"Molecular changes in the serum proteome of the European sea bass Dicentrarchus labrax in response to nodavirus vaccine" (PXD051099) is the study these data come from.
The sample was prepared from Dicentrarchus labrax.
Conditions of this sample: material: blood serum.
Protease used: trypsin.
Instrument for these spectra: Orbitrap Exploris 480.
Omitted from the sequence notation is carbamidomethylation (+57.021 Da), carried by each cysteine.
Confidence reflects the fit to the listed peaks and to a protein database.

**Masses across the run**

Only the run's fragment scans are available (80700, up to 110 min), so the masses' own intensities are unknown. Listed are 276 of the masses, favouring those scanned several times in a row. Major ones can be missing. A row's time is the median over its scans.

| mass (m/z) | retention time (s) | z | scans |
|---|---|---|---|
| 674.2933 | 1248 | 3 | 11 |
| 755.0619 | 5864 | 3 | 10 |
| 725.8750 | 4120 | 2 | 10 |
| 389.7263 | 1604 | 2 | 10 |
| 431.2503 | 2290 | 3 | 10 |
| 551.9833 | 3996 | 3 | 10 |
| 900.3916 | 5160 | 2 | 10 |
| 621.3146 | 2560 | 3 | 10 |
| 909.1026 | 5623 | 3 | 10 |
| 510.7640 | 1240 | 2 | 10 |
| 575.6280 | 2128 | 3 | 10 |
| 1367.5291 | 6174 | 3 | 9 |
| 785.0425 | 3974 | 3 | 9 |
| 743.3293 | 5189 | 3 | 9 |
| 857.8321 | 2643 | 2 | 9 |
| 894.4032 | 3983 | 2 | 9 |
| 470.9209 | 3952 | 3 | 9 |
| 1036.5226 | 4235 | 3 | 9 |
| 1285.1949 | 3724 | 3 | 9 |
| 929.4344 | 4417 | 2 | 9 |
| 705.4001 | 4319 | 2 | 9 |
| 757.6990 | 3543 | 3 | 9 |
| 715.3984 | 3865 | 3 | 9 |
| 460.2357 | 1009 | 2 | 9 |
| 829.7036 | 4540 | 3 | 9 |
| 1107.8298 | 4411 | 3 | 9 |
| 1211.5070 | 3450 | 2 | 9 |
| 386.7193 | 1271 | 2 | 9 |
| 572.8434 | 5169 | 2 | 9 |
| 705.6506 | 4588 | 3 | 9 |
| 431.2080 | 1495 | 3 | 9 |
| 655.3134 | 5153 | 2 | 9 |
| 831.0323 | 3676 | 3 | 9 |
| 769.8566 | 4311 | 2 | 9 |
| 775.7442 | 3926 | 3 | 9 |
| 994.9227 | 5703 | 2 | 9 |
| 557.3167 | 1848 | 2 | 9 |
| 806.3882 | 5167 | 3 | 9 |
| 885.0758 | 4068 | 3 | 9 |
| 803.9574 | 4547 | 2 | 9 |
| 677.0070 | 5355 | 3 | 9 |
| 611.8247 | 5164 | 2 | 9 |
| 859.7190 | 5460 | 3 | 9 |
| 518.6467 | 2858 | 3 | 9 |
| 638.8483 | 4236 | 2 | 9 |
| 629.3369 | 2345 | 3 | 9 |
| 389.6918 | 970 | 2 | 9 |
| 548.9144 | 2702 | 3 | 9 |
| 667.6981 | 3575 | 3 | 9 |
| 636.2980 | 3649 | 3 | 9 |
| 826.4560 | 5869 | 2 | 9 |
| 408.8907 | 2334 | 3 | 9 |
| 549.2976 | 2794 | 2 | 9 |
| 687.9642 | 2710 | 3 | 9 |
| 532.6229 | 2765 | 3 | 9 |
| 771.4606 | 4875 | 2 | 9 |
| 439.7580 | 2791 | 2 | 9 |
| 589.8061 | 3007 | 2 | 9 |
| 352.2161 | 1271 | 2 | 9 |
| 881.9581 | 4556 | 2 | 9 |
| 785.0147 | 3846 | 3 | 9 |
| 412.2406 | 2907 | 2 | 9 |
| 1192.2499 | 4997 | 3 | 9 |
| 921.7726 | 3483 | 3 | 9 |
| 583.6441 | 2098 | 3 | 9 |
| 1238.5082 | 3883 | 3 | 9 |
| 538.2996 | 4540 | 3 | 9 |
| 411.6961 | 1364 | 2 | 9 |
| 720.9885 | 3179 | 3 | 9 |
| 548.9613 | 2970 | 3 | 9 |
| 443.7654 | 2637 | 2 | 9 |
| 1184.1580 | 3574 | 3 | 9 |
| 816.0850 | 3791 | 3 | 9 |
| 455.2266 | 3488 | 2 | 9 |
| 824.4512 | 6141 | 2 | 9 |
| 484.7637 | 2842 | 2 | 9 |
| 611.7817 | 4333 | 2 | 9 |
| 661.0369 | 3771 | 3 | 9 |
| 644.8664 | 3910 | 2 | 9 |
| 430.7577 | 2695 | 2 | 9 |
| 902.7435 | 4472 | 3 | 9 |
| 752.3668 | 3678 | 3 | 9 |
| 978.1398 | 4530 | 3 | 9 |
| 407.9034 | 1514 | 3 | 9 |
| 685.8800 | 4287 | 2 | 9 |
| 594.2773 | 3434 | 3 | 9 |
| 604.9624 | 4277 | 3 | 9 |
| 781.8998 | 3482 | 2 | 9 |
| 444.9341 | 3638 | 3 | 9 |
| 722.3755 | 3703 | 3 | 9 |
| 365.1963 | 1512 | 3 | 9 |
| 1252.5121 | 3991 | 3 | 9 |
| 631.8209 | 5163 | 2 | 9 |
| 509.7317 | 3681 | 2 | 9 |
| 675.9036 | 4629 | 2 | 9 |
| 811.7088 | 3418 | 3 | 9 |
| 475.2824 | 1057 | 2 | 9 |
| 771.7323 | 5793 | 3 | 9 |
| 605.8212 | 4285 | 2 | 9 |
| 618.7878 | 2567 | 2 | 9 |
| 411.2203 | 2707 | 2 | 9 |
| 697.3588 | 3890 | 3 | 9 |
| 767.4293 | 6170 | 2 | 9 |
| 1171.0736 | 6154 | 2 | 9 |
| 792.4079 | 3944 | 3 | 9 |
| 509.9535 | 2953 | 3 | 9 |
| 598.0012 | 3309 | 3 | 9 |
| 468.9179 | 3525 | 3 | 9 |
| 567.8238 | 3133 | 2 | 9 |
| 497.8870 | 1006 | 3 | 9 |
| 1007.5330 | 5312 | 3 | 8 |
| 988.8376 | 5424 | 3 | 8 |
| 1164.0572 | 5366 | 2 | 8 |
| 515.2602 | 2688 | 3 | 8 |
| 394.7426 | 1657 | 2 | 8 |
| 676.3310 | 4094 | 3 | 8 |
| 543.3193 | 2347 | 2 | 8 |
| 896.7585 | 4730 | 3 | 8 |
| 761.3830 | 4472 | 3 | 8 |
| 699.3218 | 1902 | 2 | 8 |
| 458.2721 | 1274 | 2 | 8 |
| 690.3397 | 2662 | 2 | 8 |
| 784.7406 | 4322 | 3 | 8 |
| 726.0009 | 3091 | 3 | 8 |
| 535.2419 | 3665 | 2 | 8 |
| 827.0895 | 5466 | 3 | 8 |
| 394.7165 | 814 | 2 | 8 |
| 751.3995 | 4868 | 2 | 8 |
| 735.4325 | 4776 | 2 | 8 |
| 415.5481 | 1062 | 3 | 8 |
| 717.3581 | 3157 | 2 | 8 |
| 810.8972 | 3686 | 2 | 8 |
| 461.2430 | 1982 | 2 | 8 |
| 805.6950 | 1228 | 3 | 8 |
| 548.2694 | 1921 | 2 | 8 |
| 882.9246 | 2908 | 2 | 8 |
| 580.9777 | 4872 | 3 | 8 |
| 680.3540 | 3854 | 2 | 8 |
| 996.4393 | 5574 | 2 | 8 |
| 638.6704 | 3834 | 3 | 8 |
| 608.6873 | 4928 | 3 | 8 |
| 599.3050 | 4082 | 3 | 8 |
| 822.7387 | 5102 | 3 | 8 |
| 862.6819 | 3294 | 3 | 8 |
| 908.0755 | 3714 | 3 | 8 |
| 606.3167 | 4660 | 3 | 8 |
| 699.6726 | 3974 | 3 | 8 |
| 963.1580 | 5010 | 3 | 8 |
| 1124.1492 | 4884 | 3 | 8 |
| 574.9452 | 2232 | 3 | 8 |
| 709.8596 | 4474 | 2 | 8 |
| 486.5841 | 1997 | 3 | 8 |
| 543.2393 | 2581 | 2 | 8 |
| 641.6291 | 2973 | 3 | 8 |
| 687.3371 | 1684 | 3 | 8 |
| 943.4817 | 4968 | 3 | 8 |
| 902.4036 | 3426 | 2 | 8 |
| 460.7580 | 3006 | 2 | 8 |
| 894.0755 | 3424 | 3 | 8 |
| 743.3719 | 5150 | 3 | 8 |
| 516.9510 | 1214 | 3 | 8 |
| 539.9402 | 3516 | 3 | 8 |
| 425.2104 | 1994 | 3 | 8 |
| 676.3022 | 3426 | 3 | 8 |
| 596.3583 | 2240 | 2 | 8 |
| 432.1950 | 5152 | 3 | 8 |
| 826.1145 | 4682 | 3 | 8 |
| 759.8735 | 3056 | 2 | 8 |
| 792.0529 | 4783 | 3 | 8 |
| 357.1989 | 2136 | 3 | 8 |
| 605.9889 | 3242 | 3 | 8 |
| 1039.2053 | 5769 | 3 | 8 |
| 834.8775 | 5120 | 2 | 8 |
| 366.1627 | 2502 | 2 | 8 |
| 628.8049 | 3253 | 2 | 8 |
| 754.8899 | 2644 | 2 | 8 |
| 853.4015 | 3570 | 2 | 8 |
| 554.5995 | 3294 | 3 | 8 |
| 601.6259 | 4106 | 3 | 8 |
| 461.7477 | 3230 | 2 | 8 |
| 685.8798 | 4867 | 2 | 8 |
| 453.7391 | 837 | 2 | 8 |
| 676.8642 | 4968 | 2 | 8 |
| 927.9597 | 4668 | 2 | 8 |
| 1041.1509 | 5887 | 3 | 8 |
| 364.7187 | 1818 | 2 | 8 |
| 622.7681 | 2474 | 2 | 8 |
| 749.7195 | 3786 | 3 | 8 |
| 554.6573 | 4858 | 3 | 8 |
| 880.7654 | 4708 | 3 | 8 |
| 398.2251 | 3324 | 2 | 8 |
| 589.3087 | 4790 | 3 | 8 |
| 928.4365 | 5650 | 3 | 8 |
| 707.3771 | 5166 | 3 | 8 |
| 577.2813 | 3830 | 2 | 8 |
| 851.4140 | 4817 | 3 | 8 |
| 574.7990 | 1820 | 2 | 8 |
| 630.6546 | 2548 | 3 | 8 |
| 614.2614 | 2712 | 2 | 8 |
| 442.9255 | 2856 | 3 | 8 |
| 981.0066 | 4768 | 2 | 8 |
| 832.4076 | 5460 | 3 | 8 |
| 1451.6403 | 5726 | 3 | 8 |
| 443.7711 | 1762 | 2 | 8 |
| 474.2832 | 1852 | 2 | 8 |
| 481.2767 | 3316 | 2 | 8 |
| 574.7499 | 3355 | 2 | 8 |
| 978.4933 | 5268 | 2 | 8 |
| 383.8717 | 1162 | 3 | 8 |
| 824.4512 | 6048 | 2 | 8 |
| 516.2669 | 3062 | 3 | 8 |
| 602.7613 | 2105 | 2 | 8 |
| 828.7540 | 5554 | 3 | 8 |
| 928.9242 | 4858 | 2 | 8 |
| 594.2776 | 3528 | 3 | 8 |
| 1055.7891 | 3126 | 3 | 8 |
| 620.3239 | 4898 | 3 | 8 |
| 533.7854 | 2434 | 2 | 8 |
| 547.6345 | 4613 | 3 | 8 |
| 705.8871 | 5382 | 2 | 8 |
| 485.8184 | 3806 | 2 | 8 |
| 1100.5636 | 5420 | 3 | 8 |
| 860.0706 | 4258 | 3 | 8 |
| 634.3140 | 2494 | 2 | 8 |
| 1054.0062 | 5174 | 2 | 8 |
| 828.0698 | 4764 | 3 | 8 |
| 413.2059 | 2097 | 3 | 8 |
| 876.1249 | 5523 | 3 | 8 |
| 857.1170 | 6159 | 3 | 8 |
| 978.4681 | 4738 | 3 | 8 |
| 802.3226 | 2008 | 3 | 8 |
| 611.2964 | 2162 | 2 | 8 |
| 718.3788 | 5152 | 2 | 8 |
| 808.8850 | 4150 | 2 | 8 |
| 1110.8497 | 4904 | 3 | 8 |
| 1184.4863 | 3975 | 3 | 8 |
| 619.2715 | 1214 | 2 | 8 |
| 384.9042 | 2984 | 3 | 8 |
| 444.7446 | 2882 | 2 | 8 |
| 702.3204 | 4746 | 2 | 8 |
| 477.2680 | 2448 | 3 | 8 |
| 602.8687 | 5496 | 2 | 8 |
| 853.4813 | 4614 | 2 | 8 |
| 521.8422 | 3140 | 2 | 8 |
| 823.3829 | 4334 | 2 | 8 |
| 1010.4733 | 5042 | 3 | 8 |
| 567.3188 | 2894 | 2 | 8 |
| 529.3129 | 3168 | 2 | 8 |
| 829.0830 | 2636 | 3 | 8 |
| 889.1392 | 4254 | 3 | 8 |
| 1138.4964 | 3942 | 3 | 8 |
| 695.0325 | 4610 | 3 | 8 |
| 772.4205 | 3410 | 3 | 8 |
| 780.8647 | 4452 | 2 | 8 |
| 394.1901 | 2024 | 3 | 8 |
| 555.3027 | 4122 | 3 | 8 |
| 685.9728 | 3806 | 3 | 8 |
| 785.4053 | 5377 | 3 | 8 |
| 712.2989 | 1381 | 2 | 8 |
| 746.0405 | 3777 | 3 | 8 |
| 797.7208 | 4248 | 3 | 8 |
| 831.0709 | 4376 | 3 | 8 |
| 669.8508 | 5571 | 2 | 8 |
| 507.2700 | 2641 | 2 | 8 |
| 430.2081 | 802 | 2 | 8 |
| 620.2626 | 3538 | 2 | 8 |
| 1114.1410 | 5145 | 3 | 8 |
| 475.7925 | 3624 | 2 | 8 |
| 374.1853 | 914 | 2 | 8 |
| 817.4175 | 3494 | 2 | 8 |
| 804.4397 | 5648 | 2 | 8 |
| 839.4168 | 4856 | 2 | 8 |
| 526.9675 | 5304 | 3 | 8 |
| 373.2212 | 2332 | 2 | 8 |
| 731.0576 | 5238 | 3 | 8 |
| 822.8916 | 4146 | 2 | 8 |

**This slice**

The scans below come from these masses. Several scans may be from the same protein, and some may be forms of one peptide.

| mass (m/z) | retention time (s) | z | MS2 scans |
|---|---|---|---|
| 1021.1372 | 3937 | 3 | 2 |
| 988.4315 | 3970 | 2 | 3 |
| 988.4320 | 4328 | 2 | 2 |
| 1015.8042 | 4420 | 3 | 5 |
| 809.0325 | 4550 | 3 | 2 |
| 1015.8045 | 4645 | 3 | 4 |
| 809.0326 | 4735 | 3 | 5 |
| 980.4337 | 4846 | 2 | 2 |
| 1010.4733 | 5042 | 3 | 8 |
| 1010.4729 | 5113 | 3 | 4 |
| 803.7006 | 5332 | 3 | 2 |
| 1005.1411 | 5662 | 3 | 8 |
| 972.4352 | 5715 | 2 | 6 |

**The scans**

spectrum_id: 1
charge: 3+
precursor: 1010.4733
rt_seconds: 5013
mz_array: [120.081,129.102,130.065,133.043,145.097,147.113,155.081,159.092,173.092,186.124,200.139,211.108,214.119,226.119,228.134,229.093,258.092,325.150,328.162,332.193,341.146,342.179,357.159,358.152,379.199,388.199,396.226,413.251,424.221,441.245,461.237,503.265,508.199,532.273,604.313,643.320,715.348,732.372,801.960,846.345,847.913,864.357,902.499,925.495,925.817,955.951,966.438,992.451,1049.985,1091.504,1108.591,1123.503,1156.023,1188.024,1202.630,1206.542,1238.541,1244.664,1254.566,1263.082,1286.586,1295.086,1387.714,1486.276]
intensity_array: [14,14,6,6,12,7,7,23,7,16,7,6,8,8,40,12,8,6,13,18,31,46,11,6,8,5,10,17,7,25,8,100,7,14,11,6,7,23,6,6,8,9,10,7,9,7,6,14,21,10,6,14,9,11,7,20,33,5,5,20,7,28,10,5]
Interpretation: LNNVLTEM[Oxidation]GMTDMFGDRADLSGIAEGQK (0.95) or LNNVLTEMGM[Oxidation]TDMFGDRADLSGIAEGQK (0.05)
The site of the modification is ambiguous.
Protein: Thyroxine-binding globulin (LOC127375470, A0A8P4KNY5)
Matched peaks (best match): 120.081 (Imm-F), 129.102 (y1-H2O), 147.113 (y1), 186.124 (int NV-CO), 200.139 (a2), 211.108 (b2-NH3), 214.119 (int NV), 228.134 (b2), 229.093 (int NN), 325.150 (b3-NH3), 328.162 (int NNV), 332.193 (y3), 342.179 (b3), 413.251 (a4), 424.221 (b4-NH3), 441.245 (b4), 461.237 (y4), 532.273 (y5), 847.913 (y16 2+), 902.499 (y9), 955.951 (y18 2+), 1049.985 (y20 2+), 1091.504 (y21-CH4SO 2+), 1123.503 (y21 2+), 1156.023 (y22-CH4SO 2+), 1188.024 (y22 2+), 1206.542 (y23-CH4SO 2+), 1238.541 (y23 2+), 1244.664 (y12), 1263.082 (y24-CH4SO 2+), 1286.586 (y24-NH3 2+), 1295.086 (y24 2+)

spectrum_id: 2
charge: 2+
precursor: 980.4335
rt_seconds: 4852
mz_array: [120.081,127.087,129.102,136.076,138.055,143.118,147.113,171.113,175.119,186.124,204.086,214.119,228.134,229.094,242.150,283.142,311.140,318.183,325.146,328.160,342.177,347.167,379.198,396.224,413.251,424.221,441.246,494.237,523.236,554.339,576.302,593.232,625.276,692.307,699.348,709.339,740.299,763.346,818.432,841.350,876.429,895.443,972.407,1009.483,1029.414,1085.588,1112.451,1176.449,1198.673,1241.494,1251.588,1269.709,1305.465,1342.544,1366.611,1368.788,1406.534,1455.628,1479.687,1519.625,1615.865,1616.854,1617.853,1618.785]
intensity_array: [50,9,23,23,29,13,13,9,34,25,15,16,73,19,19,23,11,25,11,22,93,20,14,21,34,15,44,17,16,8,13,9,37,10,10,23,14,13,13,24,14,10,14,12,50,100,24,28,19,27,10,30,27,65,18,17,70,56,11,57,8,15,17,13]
Against scan 1, the neutral mass is about 1069.55 Da lighter. Recurring here: scan 1's b2, b3 and b4. Shifted by that mass: scan 1's y12 to 175.119 (y1 here).
Interpretation: LNNVLTEM[Oxidation]GMTDMFGDR (0.99)
Protein: Thyroxine-binding globulin (LOC127375470, A0A8P4KNY5)
Matched peaks: 120.081 (Imm-F), 175.119 (y1), 186.124 (int NV-CO), 214.119 (int NV), 228.134 (b2), 229.094 (int NN), 328.160 (int NNV), 342.177 (b3), 347.167 (y3), 413.251 (a4), 424.221 (b4-NH3), 441.246 (b4), 494.237 (y4), 625.276 (y5), 740.299 (y6), 841.350 (y7), 1029.414 (y9), 1112.451 (y10-CH4SO), 1176.449 (y10), 1241.494 (y11-CH4SO), 1342.544 (y12-CH4SO), 1406.534 (y12), 1455.628 (y13-CH4SO), 1519.625 (y13)
Apparently also in the isolation window: GIFYLDNQNSVSVNMMK (2+, m/z 980.47): 147.113 (y1), 171.113 (b2), 318.183 (b3), 523.236 (y4), 709.339 (y6), 895.443 (y8), 1009.483 (y9), 1251.588 (y11), 1366.611 (y12), 1479.687 (y13)

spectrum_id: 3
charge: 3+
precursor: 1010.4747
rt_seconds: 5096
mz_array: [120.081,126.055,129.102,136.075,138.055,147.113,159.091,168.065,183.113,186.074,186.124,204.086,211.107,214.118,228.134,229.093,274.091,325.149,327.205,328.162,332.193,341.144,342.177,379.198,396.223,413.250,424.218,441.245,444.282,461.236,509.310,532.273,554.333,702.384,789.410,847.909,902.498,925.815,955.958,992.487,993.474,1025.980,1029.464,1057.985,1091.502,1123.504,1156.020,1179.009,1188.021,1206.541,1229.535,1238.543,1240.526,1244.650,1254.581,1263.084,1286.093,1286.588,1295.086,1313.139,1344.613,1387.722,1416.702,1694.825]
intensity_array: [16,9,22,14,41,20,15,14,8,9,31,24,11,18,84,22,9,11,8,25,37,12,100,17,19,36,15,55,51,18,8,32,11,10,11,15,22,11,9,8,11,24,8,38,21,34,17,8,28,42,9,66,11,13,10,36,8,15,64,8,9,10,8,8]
The same precursor as scan 1. A modification may sit on another residue here, which would move the fragments between the two sites. Shared peaks include scan 1's y9, y12, y16 2+, y18 2+, y21 2+, y22 2+, y23 2+ and y24 2+.
Interpretation: LNNVLTEMGM[Oxidation]TDMFGDRADLSGIAEGQK (0.95)
Protein: Thyroxine-binding globulin (LOC127375470, A0A8P4KNY5)
Matched peaks: 120.081 (Imm-F), 129.102 (y1-H2O), 147.113 (y1), 186.124 (int NV-CO), 211.107 (b2-NH3), 214.118 (int NV), 228.134 (b2), 229.093 (int NN), 325.149 (b3-NH3), 327.205 (int NVL), 328.162 (int NNV), 332.193 (y3), 342.177 (b3), 413.250 (a4), 424.218 (b4-NH3), 441.245 (b4), 461.236 (y4), 532.273 (y5), 554.333 (b5), 702.384 (y7), 789.410 (y8), 847.909 (y16 2+), 902.498 (y9), 955.958 (y18 2+), 1025.980 (y20-CH4SO 2+), 1029.464 (y19 2+), 1057.985 (y20 2+), 1091.502 (y21-CH4SO 2+), 1123.504 (y21 2+), 1156.020 (b21-NH3 2+), 1179.009 (y22-H2O 2+), 1188.021 (y22 2+), 1206.541 (y23-CH4SO 2+), 1229.535 (y23-H2O 2+), 1238.543 (y23 2+), 1244.650 (y12), 1263.084 (y24-CH4SO 2+), 1286.093 (y24-H2O 2+), 1286.588 (y24-NH3 2+), 1295.086 (y24 2+), 1344.613 (y25 2+), 1416.702 (y14), 1694.825 (y16)

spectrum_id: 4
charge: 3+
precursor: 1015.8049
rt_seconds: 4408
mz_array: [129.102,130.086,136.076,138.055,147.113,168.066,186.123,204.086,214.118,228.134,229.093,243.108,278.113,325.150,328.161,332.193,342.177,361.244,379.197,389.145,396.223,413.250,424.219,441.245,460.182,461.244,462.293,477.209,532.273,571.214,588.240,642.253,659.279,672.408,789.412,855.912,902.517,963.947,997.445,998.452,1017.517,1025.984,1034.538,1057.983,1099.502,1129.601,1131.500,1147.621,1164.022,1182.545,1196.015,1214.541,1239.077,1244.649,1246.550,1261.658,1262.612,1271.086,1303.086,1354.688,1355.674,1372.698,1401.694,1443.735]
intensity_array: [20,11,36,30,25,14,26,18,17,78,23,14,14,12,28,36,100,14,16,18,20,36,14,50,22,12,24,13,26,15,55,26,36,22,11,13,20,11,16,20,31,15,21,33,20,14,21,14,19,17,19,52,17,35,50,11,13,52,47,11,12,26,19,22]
Relative to scan 3, the neutral mass is about 15.99 Da heavier. Recurring here: scan 3's b3, b4, y1, y3, y5, y8, y12 and y20 2+. Shifted by that mass, divided by the ion's charge: that scan's y16 2+ to 855.912, y18 2+ to 963.947, y21 2+ to 1131.500, y22 2+ to 1196.015, y23 2+ to 1246.550.
Interpretation: LNNVLTEM[Oxidation]GMTDM[Oxidation]FGDRADLSGIAEGQK (0.90) or LNNVLTEMGM[Oxidation]TDM[Oxidation]FGDRADLSGIAEGQK (0.05)
The site of the modification is ambiguous.
Protein: Thyroxine-binding globulin (LOC127375470, A0A8P4KNY5)
Matched peaks (best match): 129.102 (y1-H2O), 130.086 (y1-NH3), 147.113 (y1), 186.123 (int NV-CO), 214.118 (int NV), 228.134 (b2), 229.093 (int NN), 325.150 (b3-NH3), 328.161 (int NNV), 332.193 (y3), 342.177 (b3), 413.250 (a4), 424.219 (b4-NH3), 441.245 (b4), 532.273 (y5), 789.412 (y8), 855.912 (y16 2+), 963.947 (y18 2+), 1017.517 (y10), 1025.984 (y20-CH4SO 2+), 1057.983 (y20 2+), 1099.502 (y21-CH4SO 2+), 1131.500 (y21 2+), 1164.022 (y22-CH4SO 2+), 1196.015 (y22 2+), 1214.541 (y23-CH4SO 2+), 1244.649 (y12), 1246.550 (y23 2+), 1271.086 (y24-CH4SO 2+), 1303.086 (y24 2+)

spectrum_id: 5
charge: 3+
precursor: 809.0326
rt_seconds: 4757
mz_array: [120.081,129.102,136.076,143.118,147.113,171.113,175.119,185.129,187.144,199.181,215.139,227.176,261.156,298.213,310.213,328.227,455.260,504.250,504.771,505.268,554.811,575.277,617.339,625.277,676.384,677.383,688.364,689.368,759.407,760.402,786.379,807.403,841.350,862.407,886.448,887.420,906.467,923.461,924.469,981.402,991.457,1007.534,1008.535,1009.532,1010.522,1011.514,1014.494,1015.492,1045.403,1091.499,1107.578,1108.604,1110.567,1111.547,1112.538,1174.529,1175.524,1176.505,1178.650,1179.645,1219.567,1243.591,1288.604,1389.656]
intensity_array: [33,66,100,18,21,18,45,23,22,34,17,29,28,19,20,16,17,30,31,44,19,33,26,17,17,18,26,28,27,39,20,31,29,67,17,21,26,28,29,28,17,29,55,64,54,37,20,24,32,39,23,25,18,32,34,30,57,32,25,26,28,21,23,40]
Against scan 2, this peptide measures about 465.22 Da heavier. Shared peaks include that scan's y1, y5 and y7. Shifted by that mass: scan 2's b3 to 807.403 (b7 here), b4 to 906.467 (b8 here).
Interpretation: SSYKLNNVLTEMGM[Oxidation]TDMFGDR (0.85) or other (0.15)
Protein: Thyroxine-binding globulin (LOC127375470, A0A8P4KNY5)
Matched peaks: 120.081 (Imm-F), 136.076 (Imm-Y), 175.119 (y1), 625.277 (y5), 807.403 (b7), 841.350 (y7), 906.467 (b8), 1045.403 (y9)

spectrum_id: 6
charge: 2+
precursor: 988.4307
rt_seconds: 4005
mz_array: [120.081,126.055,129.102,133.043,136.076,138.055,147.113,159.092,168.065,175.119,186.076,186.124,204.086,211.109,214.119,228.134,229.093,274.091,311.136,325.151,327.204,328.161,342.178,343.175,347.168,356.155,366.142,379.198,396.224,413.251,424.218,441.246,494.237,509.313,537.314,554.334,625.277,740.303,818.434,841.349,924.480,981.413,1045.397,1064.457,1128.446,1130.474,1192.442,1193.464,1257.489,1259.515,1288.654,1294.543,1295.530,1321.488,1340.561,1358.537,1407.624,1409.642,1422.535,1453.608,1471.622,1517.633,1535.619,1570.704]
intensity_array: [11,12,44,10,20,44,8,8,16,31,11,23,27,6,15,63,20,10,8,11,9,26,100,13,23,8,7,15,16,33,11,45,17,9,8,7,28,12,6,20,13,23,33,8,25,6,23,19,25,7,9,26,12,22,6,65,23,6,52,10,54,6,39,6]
Against scan 2, this peptide measures about 15.99 Da heavier. The peaks in common include that scan's b3, b4, y1, y3, y4, y5, y6 and y7. Moved by the same mass: that scan's y10 to 1192.442, y12 to 1422.535, y13 to 1535.619.
Interpretation: LNNVLTEM[Oxidation]GM[Oxidation]TDMFGDR (0.99)
Protein: Thyroxine-binding globulin (LOC127375470, A0A8P4KNY5)
Matched peaks: 120.081 (Imm-F), 175.119 (y1), 186.124 (int NV-CO), 211.109 (b2-NH3), 214.119 (int NV), 228.134 (b2), 229.093 (int NN), 325.151 (b3-NH3), 327.204 (int NVL), 328.161 (int NNV), 342.178 (b3), 347.168 (y3), 413.251 (a4), 424.218 (b4-NH3), 441.246 (b4), 494.237 (y4), 554.334 (b5), 625.277 (y5), 740.303 (y6), 841.349 (y7), 924.480 (b9-CH4SO), 981.413 (y9-CH4SO), 1128.446 (y10-CH4SO), 1192.442 (y10), 1257.489 (y11-CH4SO), 1321.488 (y11), 1358.537 (y12-CH4SO), 1422.535 (y12), 1471.622 (y13-CH4SO), 1535.619 (y13)

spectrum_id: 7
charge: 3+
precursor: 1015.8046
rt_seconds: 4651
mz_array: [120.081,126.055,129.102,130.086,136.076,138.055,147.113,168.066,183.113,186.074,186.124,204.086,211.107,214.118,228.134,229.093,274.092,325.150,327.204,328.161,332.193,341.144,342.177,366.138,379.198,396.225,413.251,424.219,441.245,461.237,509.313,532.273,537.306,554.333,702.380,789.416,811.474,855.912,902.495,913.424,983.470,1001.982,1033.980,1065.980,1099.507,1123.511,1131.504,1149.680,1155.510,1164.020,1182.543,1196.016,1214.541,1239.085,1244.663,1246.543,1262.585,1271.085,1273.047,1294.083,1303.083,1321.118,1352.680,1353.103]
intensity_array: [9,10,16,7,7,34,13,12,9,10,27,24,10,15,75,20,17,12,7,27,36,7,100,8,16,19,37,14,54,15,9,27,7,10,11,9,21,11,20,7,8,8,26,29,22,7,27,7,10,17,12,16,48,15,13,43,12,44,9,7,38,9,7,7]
Same precursor as scan 4, but 4 min later. A modification may sit on another residue here, which would move the fragments between the two sites. Shared peaks include that scan's y5, y8, y12, y16 2+, y21 2+, y22 2+, y23 2+ and y24 2+.
Interpretation: LNNVLTEMGM[Oxidation]TDM[Oxidation]FGDRADLSGIAEGQK (0.90) or LNNVLTEM[Oxidation]GMTDM[Oxidation]FGDRADLSGIAEGQK (0.05)
The site of the modification is ambiguous.
Protein: Thyroxine-binding globulin (LOC127375470, A0A8P4KNY5)
Matched peaks (best match): 120.081 (Imm-F), 129.102 (y1-H2O), 130.086 (y1-NH3), 147.113 (y1), 186.124 (int NV-CO), 211.107 (b2-NH3), 214.118 (int NV), 228.134 (b2), 229.093 (int NN), 325.150 (b3-NH3), 327.204 (int NVL), 328.161 (int NNV), 332.193 (y3), 342.177 (b3), 413.251 (a4), 424.219 (b4-NH3), 441.245 (b4), 461.237 (y4), 532.273 (y5), 537.306 (b5-NH3), 554.333 (b5), 702.380 (y7), 789.416 (y8), 855.912 (y16 2+), 902.495 (y9), 913.424 (y17 2+), 1033.980 (y20-CH4SO 2+), 1065.980 (y20 2+), 1131.504 (y21 2+), 1164.020 (y22-CH4SO 2+), 1196.016 (y22 2+), 1214.541 (y23-CH4SO 2+), 1244.663 (y12), 1246.543 (y23 2+), 1271.085 (y24-CH4SO 2+), 1294.083 (y24-H2O 2+), 1303.083 (y24 2+)

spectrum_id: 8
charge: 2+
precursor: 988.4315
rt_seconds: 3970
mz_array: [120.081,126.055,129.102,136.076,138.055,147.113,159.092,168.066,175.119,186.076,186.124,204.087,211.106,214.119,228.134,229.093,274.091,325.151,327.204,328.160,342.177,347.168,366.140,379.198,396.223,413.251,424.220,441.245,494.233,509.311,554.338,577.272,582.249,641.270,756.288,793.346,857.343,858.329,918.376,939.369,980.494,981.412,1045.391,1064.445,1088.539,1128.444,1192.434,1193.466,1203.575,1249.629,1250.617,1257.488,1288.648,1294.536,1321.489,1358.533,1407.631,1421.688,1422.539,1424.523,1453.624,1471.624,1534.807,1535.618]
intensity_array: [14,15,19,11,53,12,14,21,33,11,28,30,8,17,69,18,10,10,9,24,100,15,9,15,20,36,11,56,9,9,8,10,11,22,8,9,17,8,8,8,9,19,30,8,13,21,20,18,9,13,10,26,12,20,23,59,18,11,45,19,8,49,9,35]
The same precursor as scan 6. A modification may sit on another residue here, which would move the fragments between the two sites. Recurring here: that scan's b5, y1, y3, y4, y10, y11, y12 and y13.
Interpretation: LNNVLTEM[Oxidation]GMTDM[Oxidation]FGDR (0.95)
Protein: Thyroxine-binding globulin (LOC127375470, A0A8P4KNY5)
Matched peaks: 120.081 (Imm-F), 175.119 (y1), 186.124 (int NV-CO), 211.106 (b2-NH3), 214.119 (int NV), 228.134 (b2), 229.093 (int NN), 325.151 (b3-NH3), 327.204 (int NVL), 328.160 (int NNV), 342.177 (b3), 347.168 (y3), 413.251 (a4), 424.220 (b4-NH3), 441.245 (b4), 494.233 (y4), 554.338 (b5), 577.272 (y5-CH4SO), 641.270 (y5), 756.288 (y6), 793.346 (y7-CH4SO), 857.343 (y7), 981.412 (y9-CH4SO), 1045.391 (y9), 1128.444 (y10-CH4SO), 1192.434 (y10), 1257.488 (y11-CH4SO), 1321.489 (y11), 1358.533 (y12-CH4SO), 1422.539 (y12), 1471.624 (y13-CH4SO), 1535.618 (y13)

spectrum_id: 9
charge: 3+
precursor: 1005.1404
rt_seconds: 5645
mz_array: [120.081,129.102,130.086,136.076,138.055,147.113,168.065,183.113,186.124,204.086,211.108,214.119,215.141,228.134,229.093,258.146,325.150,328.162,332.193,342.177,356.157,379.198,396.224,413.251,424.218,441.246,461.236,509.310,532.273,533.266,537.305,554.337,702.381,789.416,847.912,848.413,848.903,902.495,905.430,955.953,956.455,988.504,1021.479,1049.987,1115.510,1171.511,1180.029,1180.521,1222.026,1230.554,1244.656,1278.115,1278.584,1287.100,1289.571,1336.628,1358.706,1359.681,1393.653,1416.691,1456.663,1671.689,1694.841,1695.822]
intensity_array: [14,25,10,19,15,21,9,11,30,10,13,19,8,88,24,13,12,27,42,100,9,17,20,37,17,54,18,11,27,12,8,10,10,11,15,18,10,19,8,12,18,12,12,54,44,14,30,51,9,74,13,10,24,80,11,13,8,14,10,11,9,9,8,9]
Against scan 1, this peptide measures about 16.00 Da lighter. The peaks in common include scan 1's y3, y4, y5, y9, y12, y16 2+, y18 2+ and y20 2+. Moved by the same mass, divided by the ion's charge: scan 1's y21 2+ to 1115.510, y22 2+ to 1180.029, y23 2+ to 1230.554, y24 2+ to 1287.100.
Interpretation: LNNVLTEMGMTDMFGDRADLSGIAEGQK (0.99)
Protein: Thyroxine-binding globulin (LOC127375470, A0A8P4KNY5)
Matched peaks: 120.081 (Imm-F), 129.102 (y1-H2O), 130.086 (y1-NH3), 147.113 (y1), 186.124 (int NV-CO), 211.108 (b2-NH3), 214.119 (int NV), 215.141 (int LT), 228.134 (b2), 229.093 (int NN), 258.146 (y2-NH3), 325.150 (b3-NH3), 328.162 (int NNV), 332.193 (y3), 342.177 (b3), 413.251 (a4), 424.218 (b4-NH3), 441.246 (b4), 461.236 (y4), 532.273 (y5), 537.305 (b5-NH3), 554.337 (b5), 702.381 (y7), 789.416 (y8), 847.912 (y16 2+), 848.413 (y16 2+ isotope), 902.495 (y9), 905.430 (y17 2+), 955.953 (y18 2+), 956.455 (y18 2+ isotope), 1021.479 (y19 2+), 1049.987 (y20 2+), 1115.510 (y21 2+), 1171.511 (y22-NH3 2+), 1180.029 (y22 2+), 1180.521 (y22 2+ isotope), 1222.026 (y23-NH3 2+), 1230.554 (y23 2+), 1244.656 (y12), 1278.584 (y24-NH3 2+), 1287.100 (y24 2+), 1336.628 (y25 2+), 1359.681 (y13), 1393.653 (y26 2+), 1416.691 (y14), 1694.841 (y16)

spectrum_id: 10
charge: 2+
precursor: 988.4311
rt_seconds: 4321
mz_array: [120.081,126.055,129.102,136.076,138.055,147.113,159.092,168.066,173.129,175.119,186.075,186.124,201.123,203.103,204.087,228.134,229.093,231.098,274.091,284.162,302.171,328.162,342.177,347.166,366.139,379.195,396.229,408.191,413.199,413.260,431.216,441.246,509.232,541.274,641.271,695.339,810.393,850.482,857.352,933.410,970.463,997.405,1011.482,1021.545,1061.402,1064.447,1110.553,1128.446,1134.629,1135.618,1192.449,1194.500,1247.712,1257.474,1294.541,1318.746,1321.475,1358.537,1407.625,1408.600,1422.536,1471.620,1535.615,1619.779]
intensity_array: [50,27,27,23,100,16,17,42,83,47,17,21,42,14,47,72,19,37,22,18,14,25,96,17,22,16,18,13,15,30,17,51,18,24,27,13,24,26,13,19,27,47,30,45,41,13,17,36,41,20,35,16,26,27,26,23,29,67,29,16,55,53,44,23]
The same precursor as scan 6, but 5 min later. A modification may sit on another residue here, which would move the fragments between the two sites. Recurring here: that scan's b3, b4, y1, y3, y10, y11, y12 and y13.
Interpretation: LNNVLTEMGM[Oxidation]TDM[Oxidation]FGDR (0.98)
Protein: Thyroxine-binding globulin (LOC127375470, A0A8P4KNY5)
Matched peaks: 120.081 (Imm-F), 175.119 (y1), 228.134 (b2), 328.162 (int NNV), 342.177 (b3), 347.166 (y3), 441.246 (b4), 641.271 (y5), 857.352 (y7), 997.405 (y9-CH4SO), 1061.402 (y9), 1128.446 (y10-CH4SO), 1192.449 (y10), 1321.475 (y11), 1358.537 (y12-CH4SO), 1422.536 (y12), 1471.620 (y13-CH4SO), 1535.615 (y13)

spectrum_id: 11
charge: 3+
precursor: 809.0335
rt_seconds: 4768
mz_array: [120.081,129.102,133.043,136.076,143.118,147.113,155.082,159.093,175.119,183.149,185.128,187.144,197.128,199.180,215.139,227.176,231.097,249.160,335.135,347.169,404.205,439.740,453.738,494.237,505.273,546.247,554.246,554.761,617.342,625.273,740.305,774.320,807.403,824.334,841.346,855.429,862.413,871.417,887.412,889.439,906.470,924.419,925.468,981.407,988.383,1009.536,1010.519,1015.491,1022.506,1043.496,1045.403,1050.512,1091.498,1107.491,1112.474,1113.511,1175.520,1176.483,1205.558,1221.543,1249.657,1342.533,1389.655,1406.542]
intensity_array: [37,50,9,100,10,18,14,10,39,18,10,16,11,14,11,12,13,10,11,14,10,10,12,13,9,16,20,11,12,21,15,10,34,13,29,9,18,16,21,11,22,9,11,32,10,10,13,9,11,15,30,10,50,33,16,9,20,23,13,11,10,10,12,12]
Same precursor as scan 5 and at about the same time. Recurring here: that scan's b7, b8, y1, y5, y7 and y9.
Interpretation: SSYKLNNVLTEMGM[Oxidation]TDMFGDR (0.98)
Protein: Thyroxine-binding globulin (LOC127375470, A0A8P4KNY5)
Matched peaks: 120.081 (Imm-F), 136.076 (Imm-Y), 175.119 (y1), 347.169 (y3), 404.205 (b7 2+), 453.738 (b8 2+), 494.237 (y4), 625.273 (y5), 740.305 (y6), 807.403 (b7), 824.334 (y7-NH3), 841.346 (y7), 889.439 (b8-NH3), 906.470 (b8), 981.407 (y9-CH4SO), 988.383 (y8), 1045.403 (y9), 1249.657 (b11), 1406.542 (y12)

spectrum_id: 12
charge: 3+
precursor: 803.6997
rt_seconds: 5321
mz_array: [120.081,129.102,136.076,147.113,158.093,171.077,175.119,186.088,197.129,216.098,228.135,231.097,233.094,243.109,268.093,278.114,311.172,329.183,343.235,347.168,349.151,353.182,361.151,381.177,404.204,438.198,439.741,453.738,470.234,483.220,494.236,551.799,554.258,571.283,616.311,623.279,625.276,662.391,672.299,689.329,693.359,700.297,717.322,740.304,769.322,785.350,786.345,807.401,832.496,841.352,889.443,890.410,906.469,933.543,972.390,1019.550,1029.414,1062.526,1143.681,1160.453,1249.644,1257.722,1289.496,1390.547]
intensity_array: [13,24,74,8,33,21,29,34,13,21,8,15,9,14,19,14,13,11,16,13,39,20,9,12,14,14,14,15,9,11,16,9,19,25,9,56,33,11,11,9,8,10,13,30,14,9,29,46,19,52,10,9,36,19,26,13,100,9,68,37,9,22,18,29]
Relative to scan 5, this peptide measures about 16.00 Da lighter. Recurring here: that scan's b7, b8, y1, y5 and y7. Moved by the same mass: scan 5's y9 to 1029.414.
Interpretation: SSYKLNNVLTEMGMTDMFGDR (0.99)
Protein: Thyroxine-binding globulin (LOC127375470, A0A8P4KNY5)
Matched peaks: 120.081 (Imm-F), 136.076 (Imm-Y), 158.093 (y1-NH3), 175.119 (y1), 228.135 (int LN), 231.097 (int TE), 233.094 (int MT), 347.168 (y3), 404.204 (b7 2+), 453.738 (b8 2+), 494.236 (y4), 551.799 (b10-H2O 2+), 625.276 (y5), 693.359 (b6), 740.304 (y6), 807.401 (b7), 841.352 (y7), 889.443 (b8-NH3), 906.469 (b8), 972.390 (y8), 1019.550 (b9), 1029.414 (y9), 1160.453 (y10), 1249.644 (b11), 1289.496 (y11), 1390.547 (y12)

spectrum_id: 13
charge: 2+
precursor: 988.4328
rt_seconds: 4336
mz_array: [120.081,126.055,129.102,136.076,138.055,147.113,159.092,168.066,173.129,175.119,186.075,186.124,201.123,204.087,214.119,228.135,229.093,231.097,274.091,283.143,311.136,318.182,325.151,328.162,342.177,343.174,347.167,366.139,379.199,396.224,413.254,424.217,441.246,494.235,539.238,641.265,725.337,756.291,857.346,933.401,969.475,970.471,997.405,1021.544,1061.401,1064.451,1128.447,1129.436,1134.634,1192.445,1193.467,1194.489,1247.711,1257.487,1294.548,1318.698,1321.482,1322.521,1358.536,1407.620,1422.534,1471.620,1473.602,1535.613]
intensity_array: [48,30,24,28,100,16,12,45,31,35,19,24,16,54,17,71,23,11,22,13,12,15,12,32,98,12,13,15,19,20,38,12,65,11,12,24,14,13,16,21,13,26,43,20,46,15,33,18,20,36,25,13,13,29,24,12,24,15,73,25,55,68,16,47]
The same precursor as scan 8, but 6 min later. A modification may sit on another residue here, which would move the fragments between the two sites. Recurring here: that scan's y4, y5, y6, y7, y10, y11, y12 and y13.
Interpretation: LNNVLTEMGM[Oxidation]TDM[Oxidation]FGDR (0.98)
Protein: Thyroxine-binding globulin (LOC127375470, A0A8P4KNY5)
Matched peaks: 120.081 (Imm-F), 175.119 (y1), 228.135 (b2), 325.151 (b3-NH3), 328.162 (int NNV), 342.177 (b3), 347.167 (y3), 424.217 (b4-NH3), 441.246 (b4), 494.235 (y4), 641.265 (y5), 756.291 (y6), 857.346 (y7), 997.405 (y9-CH4SO), 1061.401 (y9), 1128.447 (y10-CH4SO), 1192.445 (y10), 1257.487 (y11-CH4SO), 1321.482 (y11), 1358.536 (y12-CH4SO), 1422.534 (y12), 1471.620 (y13-CH4SO), 1535.613 (y13)

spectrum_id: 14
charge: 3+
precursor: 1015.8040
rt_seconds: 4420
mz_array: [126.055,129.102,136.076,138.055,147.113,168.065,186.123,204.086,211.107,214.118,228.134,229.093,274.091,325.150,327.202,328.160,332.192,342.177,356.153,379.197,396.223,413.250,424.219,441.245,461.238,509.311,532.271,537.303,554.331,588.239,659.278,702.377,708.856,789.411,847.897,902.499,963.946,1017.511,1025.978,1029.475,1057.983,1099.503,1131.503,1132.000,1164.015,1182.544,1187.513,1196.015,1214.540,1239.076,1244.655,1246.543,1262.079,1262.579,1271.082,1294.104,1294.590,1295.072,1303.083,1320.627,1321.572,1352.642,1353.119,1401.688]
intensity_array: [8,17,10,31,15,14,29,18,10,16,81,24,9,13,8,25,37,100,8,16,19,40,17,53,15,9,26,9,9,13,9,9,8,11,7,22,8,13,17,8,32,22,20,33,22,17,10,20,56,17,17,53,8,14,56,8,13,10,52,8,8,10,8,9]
Same precursor as scan 7, but 4 min earlier. A modification may sit on another residue here, which would move the fragments between the two sites. Shared peaks include that scan's y7, y8, y9, y12, y21 2+, y22 2+, y23 2+ and y24 2+.
Interpretation: LNNVLTEM[Oxidation]GMTDM[Oxidation]FGDRADLSGIAEGQK (0.85) or LNNVLTEM[Oxidation]GM[Oxidation]TDMFGDRADLSGIAEGQK (0.10)
The site of the modification is ambiguous.
Protein: Thyroxine-binding globulin (LOC127375470, A0A8P4KNY5)
Matched peaks (best match): 129.102 (y1-H2O), 147.113 (y1), 186.123 (int NV-CO), 211.107 (b2-NH3), 214.118 (int NV), 228.134 (b2), 229.093 (int NN), 325.150 (b3-NH3), 327.202 (int NVL), 328.160 (int NNV), 332.192 (y3), 342.177 (b3), 413.250 (a4), 424.219 (b4-NH3), 441.245 (b4), 461.238 (y4), 532.271 (y5), 537.303 (b5-NH3), 554.331 (b5), 702.377 (y7), 708.856 (y14 2+), 789.411 (y8), 902.499 (y9), 963.946 (y18 2+), 1017.511 (y10), 1025.978 (y20-CH4SO 2+), 1029.475 (y19 2+), 1057.983 (y20 2+), 1131.503 (y21 2+), 1132.000 (y21 2+ isotope), 1164.015 (y22-CH4SO 2+), 1187.513 (y22-NH3 2+), 1196.015 (y22 2+), 1214.540 (y23-CH4SO 2+), 1244.655 (y12), 1246.543 (y23 2+), 1271.082 (y24-CH4SO 2+), 1303.083 (y24 2+)

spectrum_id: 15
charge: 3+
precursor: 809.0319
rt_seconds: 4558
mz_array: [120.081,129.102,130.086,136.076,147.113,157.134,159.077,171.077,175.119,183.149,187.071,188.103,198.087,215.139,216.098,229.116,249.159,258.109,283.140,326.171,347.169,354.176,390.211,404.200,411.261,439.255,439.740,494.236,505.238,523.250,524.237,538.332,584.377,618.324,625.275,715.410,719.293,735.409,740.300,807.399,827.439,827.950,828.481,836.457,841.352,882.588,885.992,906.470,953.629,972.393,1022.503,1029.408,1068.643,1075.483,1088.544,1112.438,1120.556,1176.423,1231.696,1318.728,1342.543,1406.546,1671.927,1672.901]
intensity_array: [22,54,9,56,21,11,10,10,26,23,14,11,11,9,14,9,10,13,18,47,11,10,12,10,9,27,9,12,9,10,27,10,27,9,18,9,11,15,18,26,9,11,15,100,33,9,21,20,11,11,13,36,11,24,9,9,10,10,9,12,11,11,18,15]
The same precursor as scan 5, but 3 min earlier. A modification may sit on another residue here, which would move the fragments between the two sites. The peaks in common include that scan's b7, b8, y1, y5 and y7.
Interpretation: SSYKLNNVLTEM[Oxidation]GMTDMFGDR (0.99)
Protein: Thyroxine-binding globulin (LOC127375470, A0A8P4KNY5)
Matched peaks: 120.081 (Imm-F), 136.076 (Imm-Y), 175.119 (y1), 347.169 (y3), 404.200 (b7 2+), 494.236 (y4), 625.275 (y5), 740.300 (y6), 807.399 (b7), 841.352 (y7), 906.470 (b8), 972.393 (y8), 1029.408 (y9), 1342.543 (y12-CH4SO), 1406.546 (y12)

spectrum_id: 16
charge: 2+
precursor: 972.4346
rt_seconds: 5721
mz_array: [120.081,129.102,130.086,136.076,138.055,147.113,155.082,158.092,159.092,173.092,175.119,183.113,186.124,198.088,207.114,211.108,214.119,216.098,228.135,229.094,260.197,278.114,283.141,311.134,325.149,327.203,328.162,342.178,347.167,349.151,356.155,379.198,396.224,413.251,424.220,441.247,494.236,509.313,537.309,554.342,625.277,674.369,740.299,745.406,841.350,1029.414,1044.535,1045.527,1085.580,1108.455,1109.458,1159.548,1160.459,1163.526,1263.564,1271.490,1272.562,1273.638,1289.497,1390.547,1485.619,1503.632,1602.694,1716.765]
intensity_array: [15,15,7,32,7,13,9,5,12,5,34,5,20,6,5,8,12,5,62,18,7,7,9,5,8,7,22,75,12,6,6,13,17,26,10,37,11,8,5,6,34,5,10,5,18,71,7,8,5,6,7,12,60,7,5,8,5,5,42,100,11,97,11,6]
Relative to scan 2, this peptide measures about 16.00 Da lighter. The peaks in common include that scan's b4, y1, y3, y4, y5, y6, y7 and y9. Moved by the same mass: that scan's y10 to 1160.459, y12 to 1390.547, y13 to 1503.632.
Interpretation: LNNVLTEMGMTDMFGDR (0.99)
Protein: Thyroxine-binding globulin (LOC127375470, A0A8P4KNY5)
Matched peaks: 120.081 (Imm-F), 158.092 (y1-NH3), 175.119 (y1), 186.124 (int NV-CO), 211.108 (b2-NH3), 214.119 (int NV), 228.135 (b2), 229.094 (int NN), 325.149 (b3-NH3), 327.203 (int NVL), 328.162 (int NNV), 342.178 (b3), 347.167 (y3), 413.251 (a4), 424.220 (b4-NH3), 441.247 (b4), 494.236 (y4), 537.309 (b5-NH3), 625.277 (y5), 740.299 (y6), 841.350 (y7), 1029.414 (y9), 1160.459 (y10), 1271.490 (y11-H2O), 1289.497 (y11), 1390.547 (y12), 1485.619 (y13-H2O), 1503.632 (y13), 1602.694 (y14)

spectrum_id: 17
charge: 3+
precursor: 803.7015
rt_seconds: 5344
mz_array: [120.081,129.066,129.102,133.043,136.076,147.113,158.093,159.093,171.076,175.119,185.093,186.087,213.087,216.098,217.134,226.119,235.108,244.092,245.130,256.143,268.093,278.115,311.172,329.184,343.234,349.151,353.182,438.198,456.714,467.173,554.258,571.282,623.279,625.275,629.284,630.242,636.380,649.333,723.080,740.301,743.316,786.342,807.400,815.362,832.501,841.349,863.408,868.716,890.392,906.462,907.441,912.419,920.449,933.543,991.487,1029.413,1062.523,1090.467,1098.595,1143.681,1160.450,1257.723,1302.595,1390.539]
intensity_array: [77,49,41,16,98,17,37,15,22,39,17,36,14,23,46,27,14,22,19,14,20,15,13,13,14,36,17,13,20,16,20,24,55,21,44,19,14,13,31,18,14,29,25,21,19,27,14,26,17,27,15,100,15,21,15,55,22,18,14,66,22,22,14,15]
Same precursor as scan 12 and at about the same time. Shared peaks include scan 12's b8, y1, y5, y6, y7, y9, y10 and y12.
Interpretation: SSYKLNNVLTEMGMTDMFGDR (0.90)
Protein: Thyroxine-binding globulin (LOC127375470, A0A8P4KNY5)
Matched peaks: 120.081 (Imm-F), 136.076 (Imm-Y), 158.093 (y1-NH3), 175.119 (y1), 625.275 (y5), 740.301 (y6), 743.316 (y13-H2O 2+), 807.400 (b7), 841.349 (y7), 906.462 (b8), 1029.413 (y9), 1160.450 (y10), 1390.539 (y12)

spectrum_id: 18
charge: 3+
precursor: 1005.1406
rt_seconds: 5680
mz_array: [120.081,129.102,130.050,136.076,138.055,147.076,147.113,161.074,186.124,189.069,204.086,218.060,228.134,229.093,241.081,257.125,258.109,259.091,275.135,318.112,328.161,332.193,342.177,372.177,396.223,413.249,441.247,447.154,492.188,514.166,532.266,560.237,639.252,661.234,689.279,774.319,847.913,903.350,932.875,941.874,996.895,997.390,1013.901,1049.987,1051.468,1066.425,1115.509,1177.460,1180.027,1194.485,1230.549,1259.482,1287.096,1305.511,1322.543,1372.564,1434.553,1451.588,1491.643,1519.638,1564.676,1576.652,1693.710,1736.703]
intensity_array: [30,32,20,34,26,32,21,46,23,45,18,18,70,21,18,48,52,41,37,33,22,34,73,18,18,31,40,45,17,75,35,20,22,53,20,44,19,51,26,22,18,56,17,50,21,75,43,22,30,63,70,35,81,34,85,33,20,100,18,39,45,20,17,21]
The same precursor as scan 9. The peaks in common include scan 9's y3, y5, y16 2+, y20 2+, y21 2+, y22 2+, y23 2+ and y24 2+.
Interpretation: LNNVLTEMGMTDMFGDRADLSGIAEGQK (0.90)
Protein: Thyroxine-binding globulin (LOC127375470, A0A8P4KNY5)
Matched peaks: 120.081 (Imm-F), 129.102 (y1-H2O), 147.113 (y1), 228.134 (b2), 258.109 (int AEG), 318.112 (int EMG), 328.161 (int NNV), 332.193 (y3), 342.177 (b3), 413.249 (a4), 441.247 (b4), 532.266 (y5), 847.913 (y16 2+), 1049.987 (y20 2+), 1115.509 (y21 2+), 1180.027 (y22 2+), 1230.549 (y23 2+), 1287.096 (y24 2+)

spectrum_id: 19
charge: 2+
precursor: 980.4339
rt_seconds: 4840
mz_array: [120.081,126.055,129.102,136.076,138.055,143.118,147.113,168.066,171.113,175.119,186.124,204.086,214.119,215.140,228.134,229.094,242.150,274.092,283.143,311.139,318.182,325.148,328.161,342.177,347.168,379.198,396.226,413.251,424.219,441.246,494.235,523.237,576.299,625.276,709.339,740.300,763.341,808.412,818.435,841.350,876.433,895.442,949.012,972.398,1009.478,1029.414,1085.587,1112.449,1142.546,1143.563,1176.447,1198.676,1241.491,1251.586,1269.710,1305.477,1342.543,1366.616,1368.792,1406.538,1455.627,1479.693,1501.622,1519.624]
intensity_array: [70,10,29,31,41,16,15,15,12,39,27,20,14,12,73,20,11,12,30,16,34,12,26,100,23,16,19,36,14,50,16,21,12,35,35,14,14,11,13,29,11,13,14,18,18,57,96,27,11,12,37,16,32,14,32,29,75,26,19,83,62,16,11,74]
Same precursor as scan 2 and at about the same time. Shared peaks include that scan's y4, y5, y6, y7, y9, y10, y12 and y13.
Interpretation: LNNVLTEM[Oxidation]GMTDMFGDR (0.99)
Protein: Thyroxine-binding globulin (LOC127375470, A0A8P4KNY5)
Matched peaks: 120.081 (Imm-F), 175.119 (y1), 186.124 (int NV-CO), 214.119 (int NV), 215.140 (int LT), 228.134 (b2), 229.094 (int NN), 325.148 (b3-NH3), 328.161 (int NNV), 342.177 (b3), 347.168 (y3), 413.251 (a4), 424.219 (b4-NH3), 441.246 (b4), 494.235 (y4), 625.276 (y5), 740.300 (y6), 841.350 (y7), 972.398 (y8), 1029.414 (y9), 1112.449 (y10-CH4SO), 1176.447 (y10), 1241.491 (y11-CH4SO), 1342.543 (y12-CH4SO), 1406.538 (y12), 1455.627 (y13-CH4SO), 1501.622 (y13-H2O), 1519.624 (y13)
Apparently also in the isolation window: GIFYLDNQNSVSVNMMK (2+, m/z 980.47): 147.113 (y1), 171.113 (b2), 318.182 (b3), 523.237 (y4), 709.339 (y6), 895.442 (y8), 1009.478 (y9), 1251.586 (y11), 1366.616 (y12), 1479.693 (y13)

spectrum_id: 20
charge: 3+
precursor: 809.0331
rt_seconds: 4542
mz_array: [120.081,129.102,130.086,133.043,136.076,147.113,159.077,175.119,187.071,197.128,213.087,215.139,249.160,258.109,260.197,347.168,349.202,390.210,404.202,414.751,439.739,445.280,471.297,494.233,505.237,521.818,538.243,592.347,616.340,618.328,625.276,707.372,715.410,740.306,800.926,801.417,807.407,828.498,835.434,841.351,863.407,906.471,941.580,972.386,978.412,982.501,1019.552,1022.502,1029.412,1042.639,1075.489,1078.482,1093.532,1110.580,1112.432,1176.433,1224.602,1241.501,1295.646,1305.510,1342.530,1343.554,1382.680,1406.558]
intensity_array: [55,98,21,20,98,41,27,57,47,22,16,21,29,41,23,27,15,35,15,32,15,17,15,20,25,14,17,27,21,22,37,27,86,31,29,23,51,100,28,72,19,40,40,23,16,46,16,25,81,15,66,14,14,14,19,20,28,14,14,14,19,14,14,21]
Same precursor as scan 11, but 4 min earlier. A modification may sit on another residue here, which would move the fragments between the two sites. Recurring here: scan 11's b8, y1, y3, y4, y5, y6, y7 and y12.
Interpretation: SSYKLNNVLTEM[Oxidation]GMTDMFGDR (0.99)
Protein: Thyroxine-binding globulin (LOC127375470, A0A8P4KNY5)
Matched peaks: 120.081 (Imm-F), 136.076 (Imm-Y), 175.119 (y1), 347.168 (y3), 404.202 (b7 2+), 494.233 (y4), 625.276 (y5), 740.306 (y6), 807.407 (b7), 841.351 (y7), 906.471 (b8), 972.386 (y8), 1019.552 (b9), 1029.412 (y9), 1176.433 (y10), 1241.501 (y11-CH4SO), 1305.510 (y11), 1406.558 (y12)

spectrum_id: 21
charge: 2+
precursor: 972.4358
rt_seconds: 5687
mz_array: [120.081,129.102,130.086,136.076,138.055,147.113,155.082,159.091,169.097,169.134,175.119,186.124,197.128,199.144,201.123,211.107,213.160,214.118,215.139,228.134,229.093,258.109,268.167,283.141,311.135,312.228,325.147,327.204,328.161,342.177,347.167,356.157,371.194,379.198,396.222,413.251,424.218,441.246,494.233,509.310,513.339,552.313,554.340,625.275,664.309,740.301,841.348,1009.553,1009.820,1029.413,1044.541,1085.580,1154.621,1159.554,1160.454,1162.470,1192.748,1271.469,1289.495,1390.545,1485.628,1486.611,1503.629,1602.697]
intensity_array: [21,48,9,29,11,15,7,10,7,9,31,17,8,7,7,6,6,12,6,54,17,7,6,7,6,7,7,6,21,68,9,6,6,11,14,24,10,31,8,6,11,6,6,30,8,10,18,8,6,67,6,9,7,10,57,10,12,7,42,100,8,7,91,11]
The same precursor as scan 16. Shared peaks include that scan's y6, y7, y9, y10, y11, y12, y13 and y14.
Interpretation: LNNVLTEMGMTDMFGDR (0.99)
Protein: Thyroxine-binding globulin (LOC127375470, A0A8P4KNY5)
Matched peaks: 120.081 (Imm-F), 175.119 (y1), 186.124 (int NV-CO), 197.128 (int LT-H2O), 211.107 (b2-NH3), 213.160 (int VL), 214.118 (int NV), 215.139 (int LT), 228.134 (b2), 229.093 (int NN), 325.147 (b3-NH3), 327.204 (int NVL), 328.161 (int NNV), 342.177 (b3), 347.167 (y3), 413.251 (a4), 424.218 (b4-NH3), 441.246 (b4), 494.233 (y4), 625.275 (y5), 740.301 (y6), 841.348 (y7), 1029.413 (y9), 1160.454 (y10), 1289.495 (y11), 1390.545 (y12), 1485.628 (y13-H2O), 1486.611 (y13-NH3), 1503.629 (y13), 1602.697 (y14)

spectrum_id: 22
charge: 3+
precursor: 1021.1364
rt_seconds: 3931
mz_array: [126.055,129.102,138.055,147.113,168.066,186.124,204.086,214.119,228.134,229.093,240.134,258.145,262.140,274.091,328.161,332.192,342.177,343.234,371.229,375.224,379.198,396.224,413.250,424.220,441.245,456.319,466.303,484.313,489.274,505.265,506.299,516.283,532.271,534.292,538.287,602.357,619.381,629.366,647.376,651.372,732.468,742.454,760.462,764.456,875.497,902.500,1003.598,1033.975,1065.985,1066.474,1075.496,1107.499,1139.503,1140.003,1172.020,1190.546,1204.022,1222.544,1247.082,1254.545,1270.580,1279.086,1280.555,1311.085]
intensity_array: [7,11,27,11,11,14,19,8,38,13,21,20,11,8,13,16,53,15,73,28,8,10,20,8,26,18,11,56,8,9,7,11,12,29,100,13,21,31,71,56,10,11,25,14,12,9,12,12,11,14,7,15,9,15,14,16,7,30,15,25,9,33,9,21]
Interpretation: LNNVLTEM[Dioxidation]GMTDM[Oxidation]FGDRADLSGIAEGQK (0.15) or LNNVLTEMGM[Dioxidation]TDM[Oxidation]FGDRADLSGIAEGQK (0.10) or LNNVLTEM[Dioxidation]GM[Oxidation]TDMFGDRADLSGIAEGQK (0.10) or other (0.65)
The site of the modification is ambiguous.
Protein: Thyroxine-binding globulin (LOC127375470, A0A8P4KNY5), if the peptide is right
Matched peaks (best match): 129.102 (y1-H2O), 147.113 (y1), 228.134 (b2), 258.145 (y2-NH3), 328.161 (int NNV), 332.192 (y3), 342.177 (b3), 371.229 (int LSGI), 413.250 (a4), 424.220 (b4-NH3), 441.245 (b4), 532.271 (y5), 902.500 (y9), 1107.499 (y21-CH4SO 2+), 1139.503 (y21 2+), 1140.003 (y21 2+ isotope), 1172.020 (b21-NH3 2+), 1204.022 (y22 2+), 1222.544 (y23-CH4SO 2+), 1254.545 (y23 2+), 1279.086 (y24-CH4SO 2+), 1311.085 (y24 2+)

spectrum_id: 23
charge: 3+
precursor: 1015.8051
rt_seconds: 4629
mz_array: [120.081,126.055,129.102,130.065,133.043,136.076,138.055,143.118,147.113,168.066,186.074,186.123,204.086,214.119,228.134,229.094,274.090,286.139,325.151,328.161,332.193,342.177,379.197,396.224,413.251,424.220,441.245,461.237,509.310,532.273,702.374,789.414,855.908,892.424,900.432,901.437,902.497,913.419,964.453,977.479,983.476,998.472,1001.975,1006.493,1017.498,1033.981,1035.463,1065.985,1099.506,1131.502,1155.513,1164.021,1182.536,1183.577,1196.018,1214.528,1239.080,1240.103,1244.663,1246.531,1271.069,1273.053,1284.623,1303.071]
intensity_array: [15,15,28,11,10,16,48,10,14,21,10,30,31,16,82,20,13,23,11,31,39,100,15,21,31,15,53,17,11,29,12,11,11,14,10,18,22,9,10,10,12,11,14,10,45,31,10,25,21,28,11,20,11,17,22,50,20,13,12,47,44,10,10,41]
The same precursor as scan 4, but 4 min later. A modification may sit on another residue here, which would move the fragments between the two sites. Recurring here: scan 4's y5, y8, y12, y16 2+, y21 2+, y22 2+, y23 2+ and y24 2+.
Interpretation: LNNVLTEMGM[Oxidation]TDM[Oxidation]FGDRADLSGIAEGQK (0.85) or LNNVLTEM[Oxidation]GMTDM[Oxidation]FGDRADLSGIAEGQK (0.15)
The site of the modification is ambiguous.
Protein: Thyroxine-binding globulin (LOC127375470, A0A8P4KNY5)
Matched peaks (best match): 120.081 (Imm-F), 129.102 (y1-H2O), 147.113 (y1), 186.123 (int NV-CO), 214.119 (int NV), 228.134 (b2), 229.094 (int NN), 325.151 (b3-NH3), 328.161 (int NNV), 332.193 (y3), 342.177 (b3), 413.251 (a4), 424.220 (b4-NH3), 441.245 (b4), 461.237 (y4), 532.273 (y5), 702.374 (y7), 789.414 (y8), 855.908 (y16 2+), 902.497 (y9), 913.419 (y17 2+), 1033.981 (y20-CH4SO 2+), 1065.985 (y20 2+), 1131.502 (y21 2+), 1164.021 (b21-NH3 2+), 1196.018 (y22 2+), 1244.663 (y12), 1246.531 (y23 2+), 1303.071 (y24 2+)

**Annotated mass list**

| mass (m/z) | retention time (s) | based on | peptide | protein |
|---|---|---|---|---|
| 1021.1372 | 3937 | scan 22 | LNNVLTEM[Dioxidation]GMTDM[Oxidation]FGDRADLSGIAEGQK (only a guess) | Thyroxine-binding globulin (A0A8P4KNY5), if the peptide is right |
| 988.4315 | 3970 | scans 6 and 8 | LNNVLTEM[Oxidation]GM[Oxidation]TDMFGDR | Thyroxine-binding globulin (A0A8P4KNY5) |
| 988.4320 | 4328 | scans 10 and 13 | LNNVLTEMGM[Oxidation]TDM[Oxidation]FGDR | Thyroxine-binding globulin (A0A8P4KNY5) |
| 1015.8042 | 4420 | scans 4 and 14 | LNNVLTEM[Oxidation]GMTDM[Oxidation]FGDRADLSGIAEGQK (site uncertain) | Thyroxine-binding globulin (A0A8P4KNY5) |
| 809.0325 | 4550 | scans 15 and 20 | SSYKLNNVLTEM[Oxidation]GMTDMFGDR | Thyroxine-binding globulin (A0A8P4KNY5) |
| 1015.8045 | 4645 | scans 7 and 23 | LNNVLTEMGM[Oxidation]TDM[Oxidation]FGDRADLSGIAEGQK (site uncertain) | Thyroxine-binding globulin (A0A8P4KNY5) |
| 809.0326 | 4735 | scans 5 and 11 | SSYKLNNVLTEMGM[Oxidation]TDMFGDR | Thyroxine-binding globulin (A0A8P4KNY5) |
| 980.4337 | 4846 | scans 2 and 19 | LNNVLTEM[Oxidation]GMTDMFGDR | Thyroxine-binding globulin (A0A8P4KNY5) |
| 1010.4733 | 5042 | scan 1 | LNNVLTEM[Oxidation]GMTDMFGDRADLSGIAEGQK (site uncertain) | Thyroxine-binding globulin (A0A8P4KNY5) |
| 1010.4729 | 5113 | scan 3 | LNNVLTEMGM[Oxidation]TDMFGDRADLSGIAEGQK | Thyroxine-binding globulin (A0A8P4KNY5) |
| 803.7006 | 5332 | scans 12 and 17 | SSYKLNNVLTEMGMTDMFGDR | Thyroxine-binding globulin (A0A8P4KNY5) |
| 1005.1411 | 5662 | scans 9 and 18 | LNNVLTEMGMTDMFGDRADLSGIAEGQK | Thyroxine-binding globulin (A0A8P4KNY5) |
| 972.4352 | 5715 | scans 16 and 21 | LNNVLTEMGMTDMFGDR | Thyroxine-binding globulin (A0A8P4KNY5) |

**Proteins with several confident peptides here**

- Scans 1, 2, 3, 4, 5, 6, 7, 8, 9, 10, 11, 12, 13, 14, 15, 16, 17, 18, 19, 20, 21 and 23: 3 peptides of Thyroxine-binding globulin (LOC127375470, A0A8P4KNY5). These scans cover residues 315-346 of its 415 residues. Scan 22 may belong here too.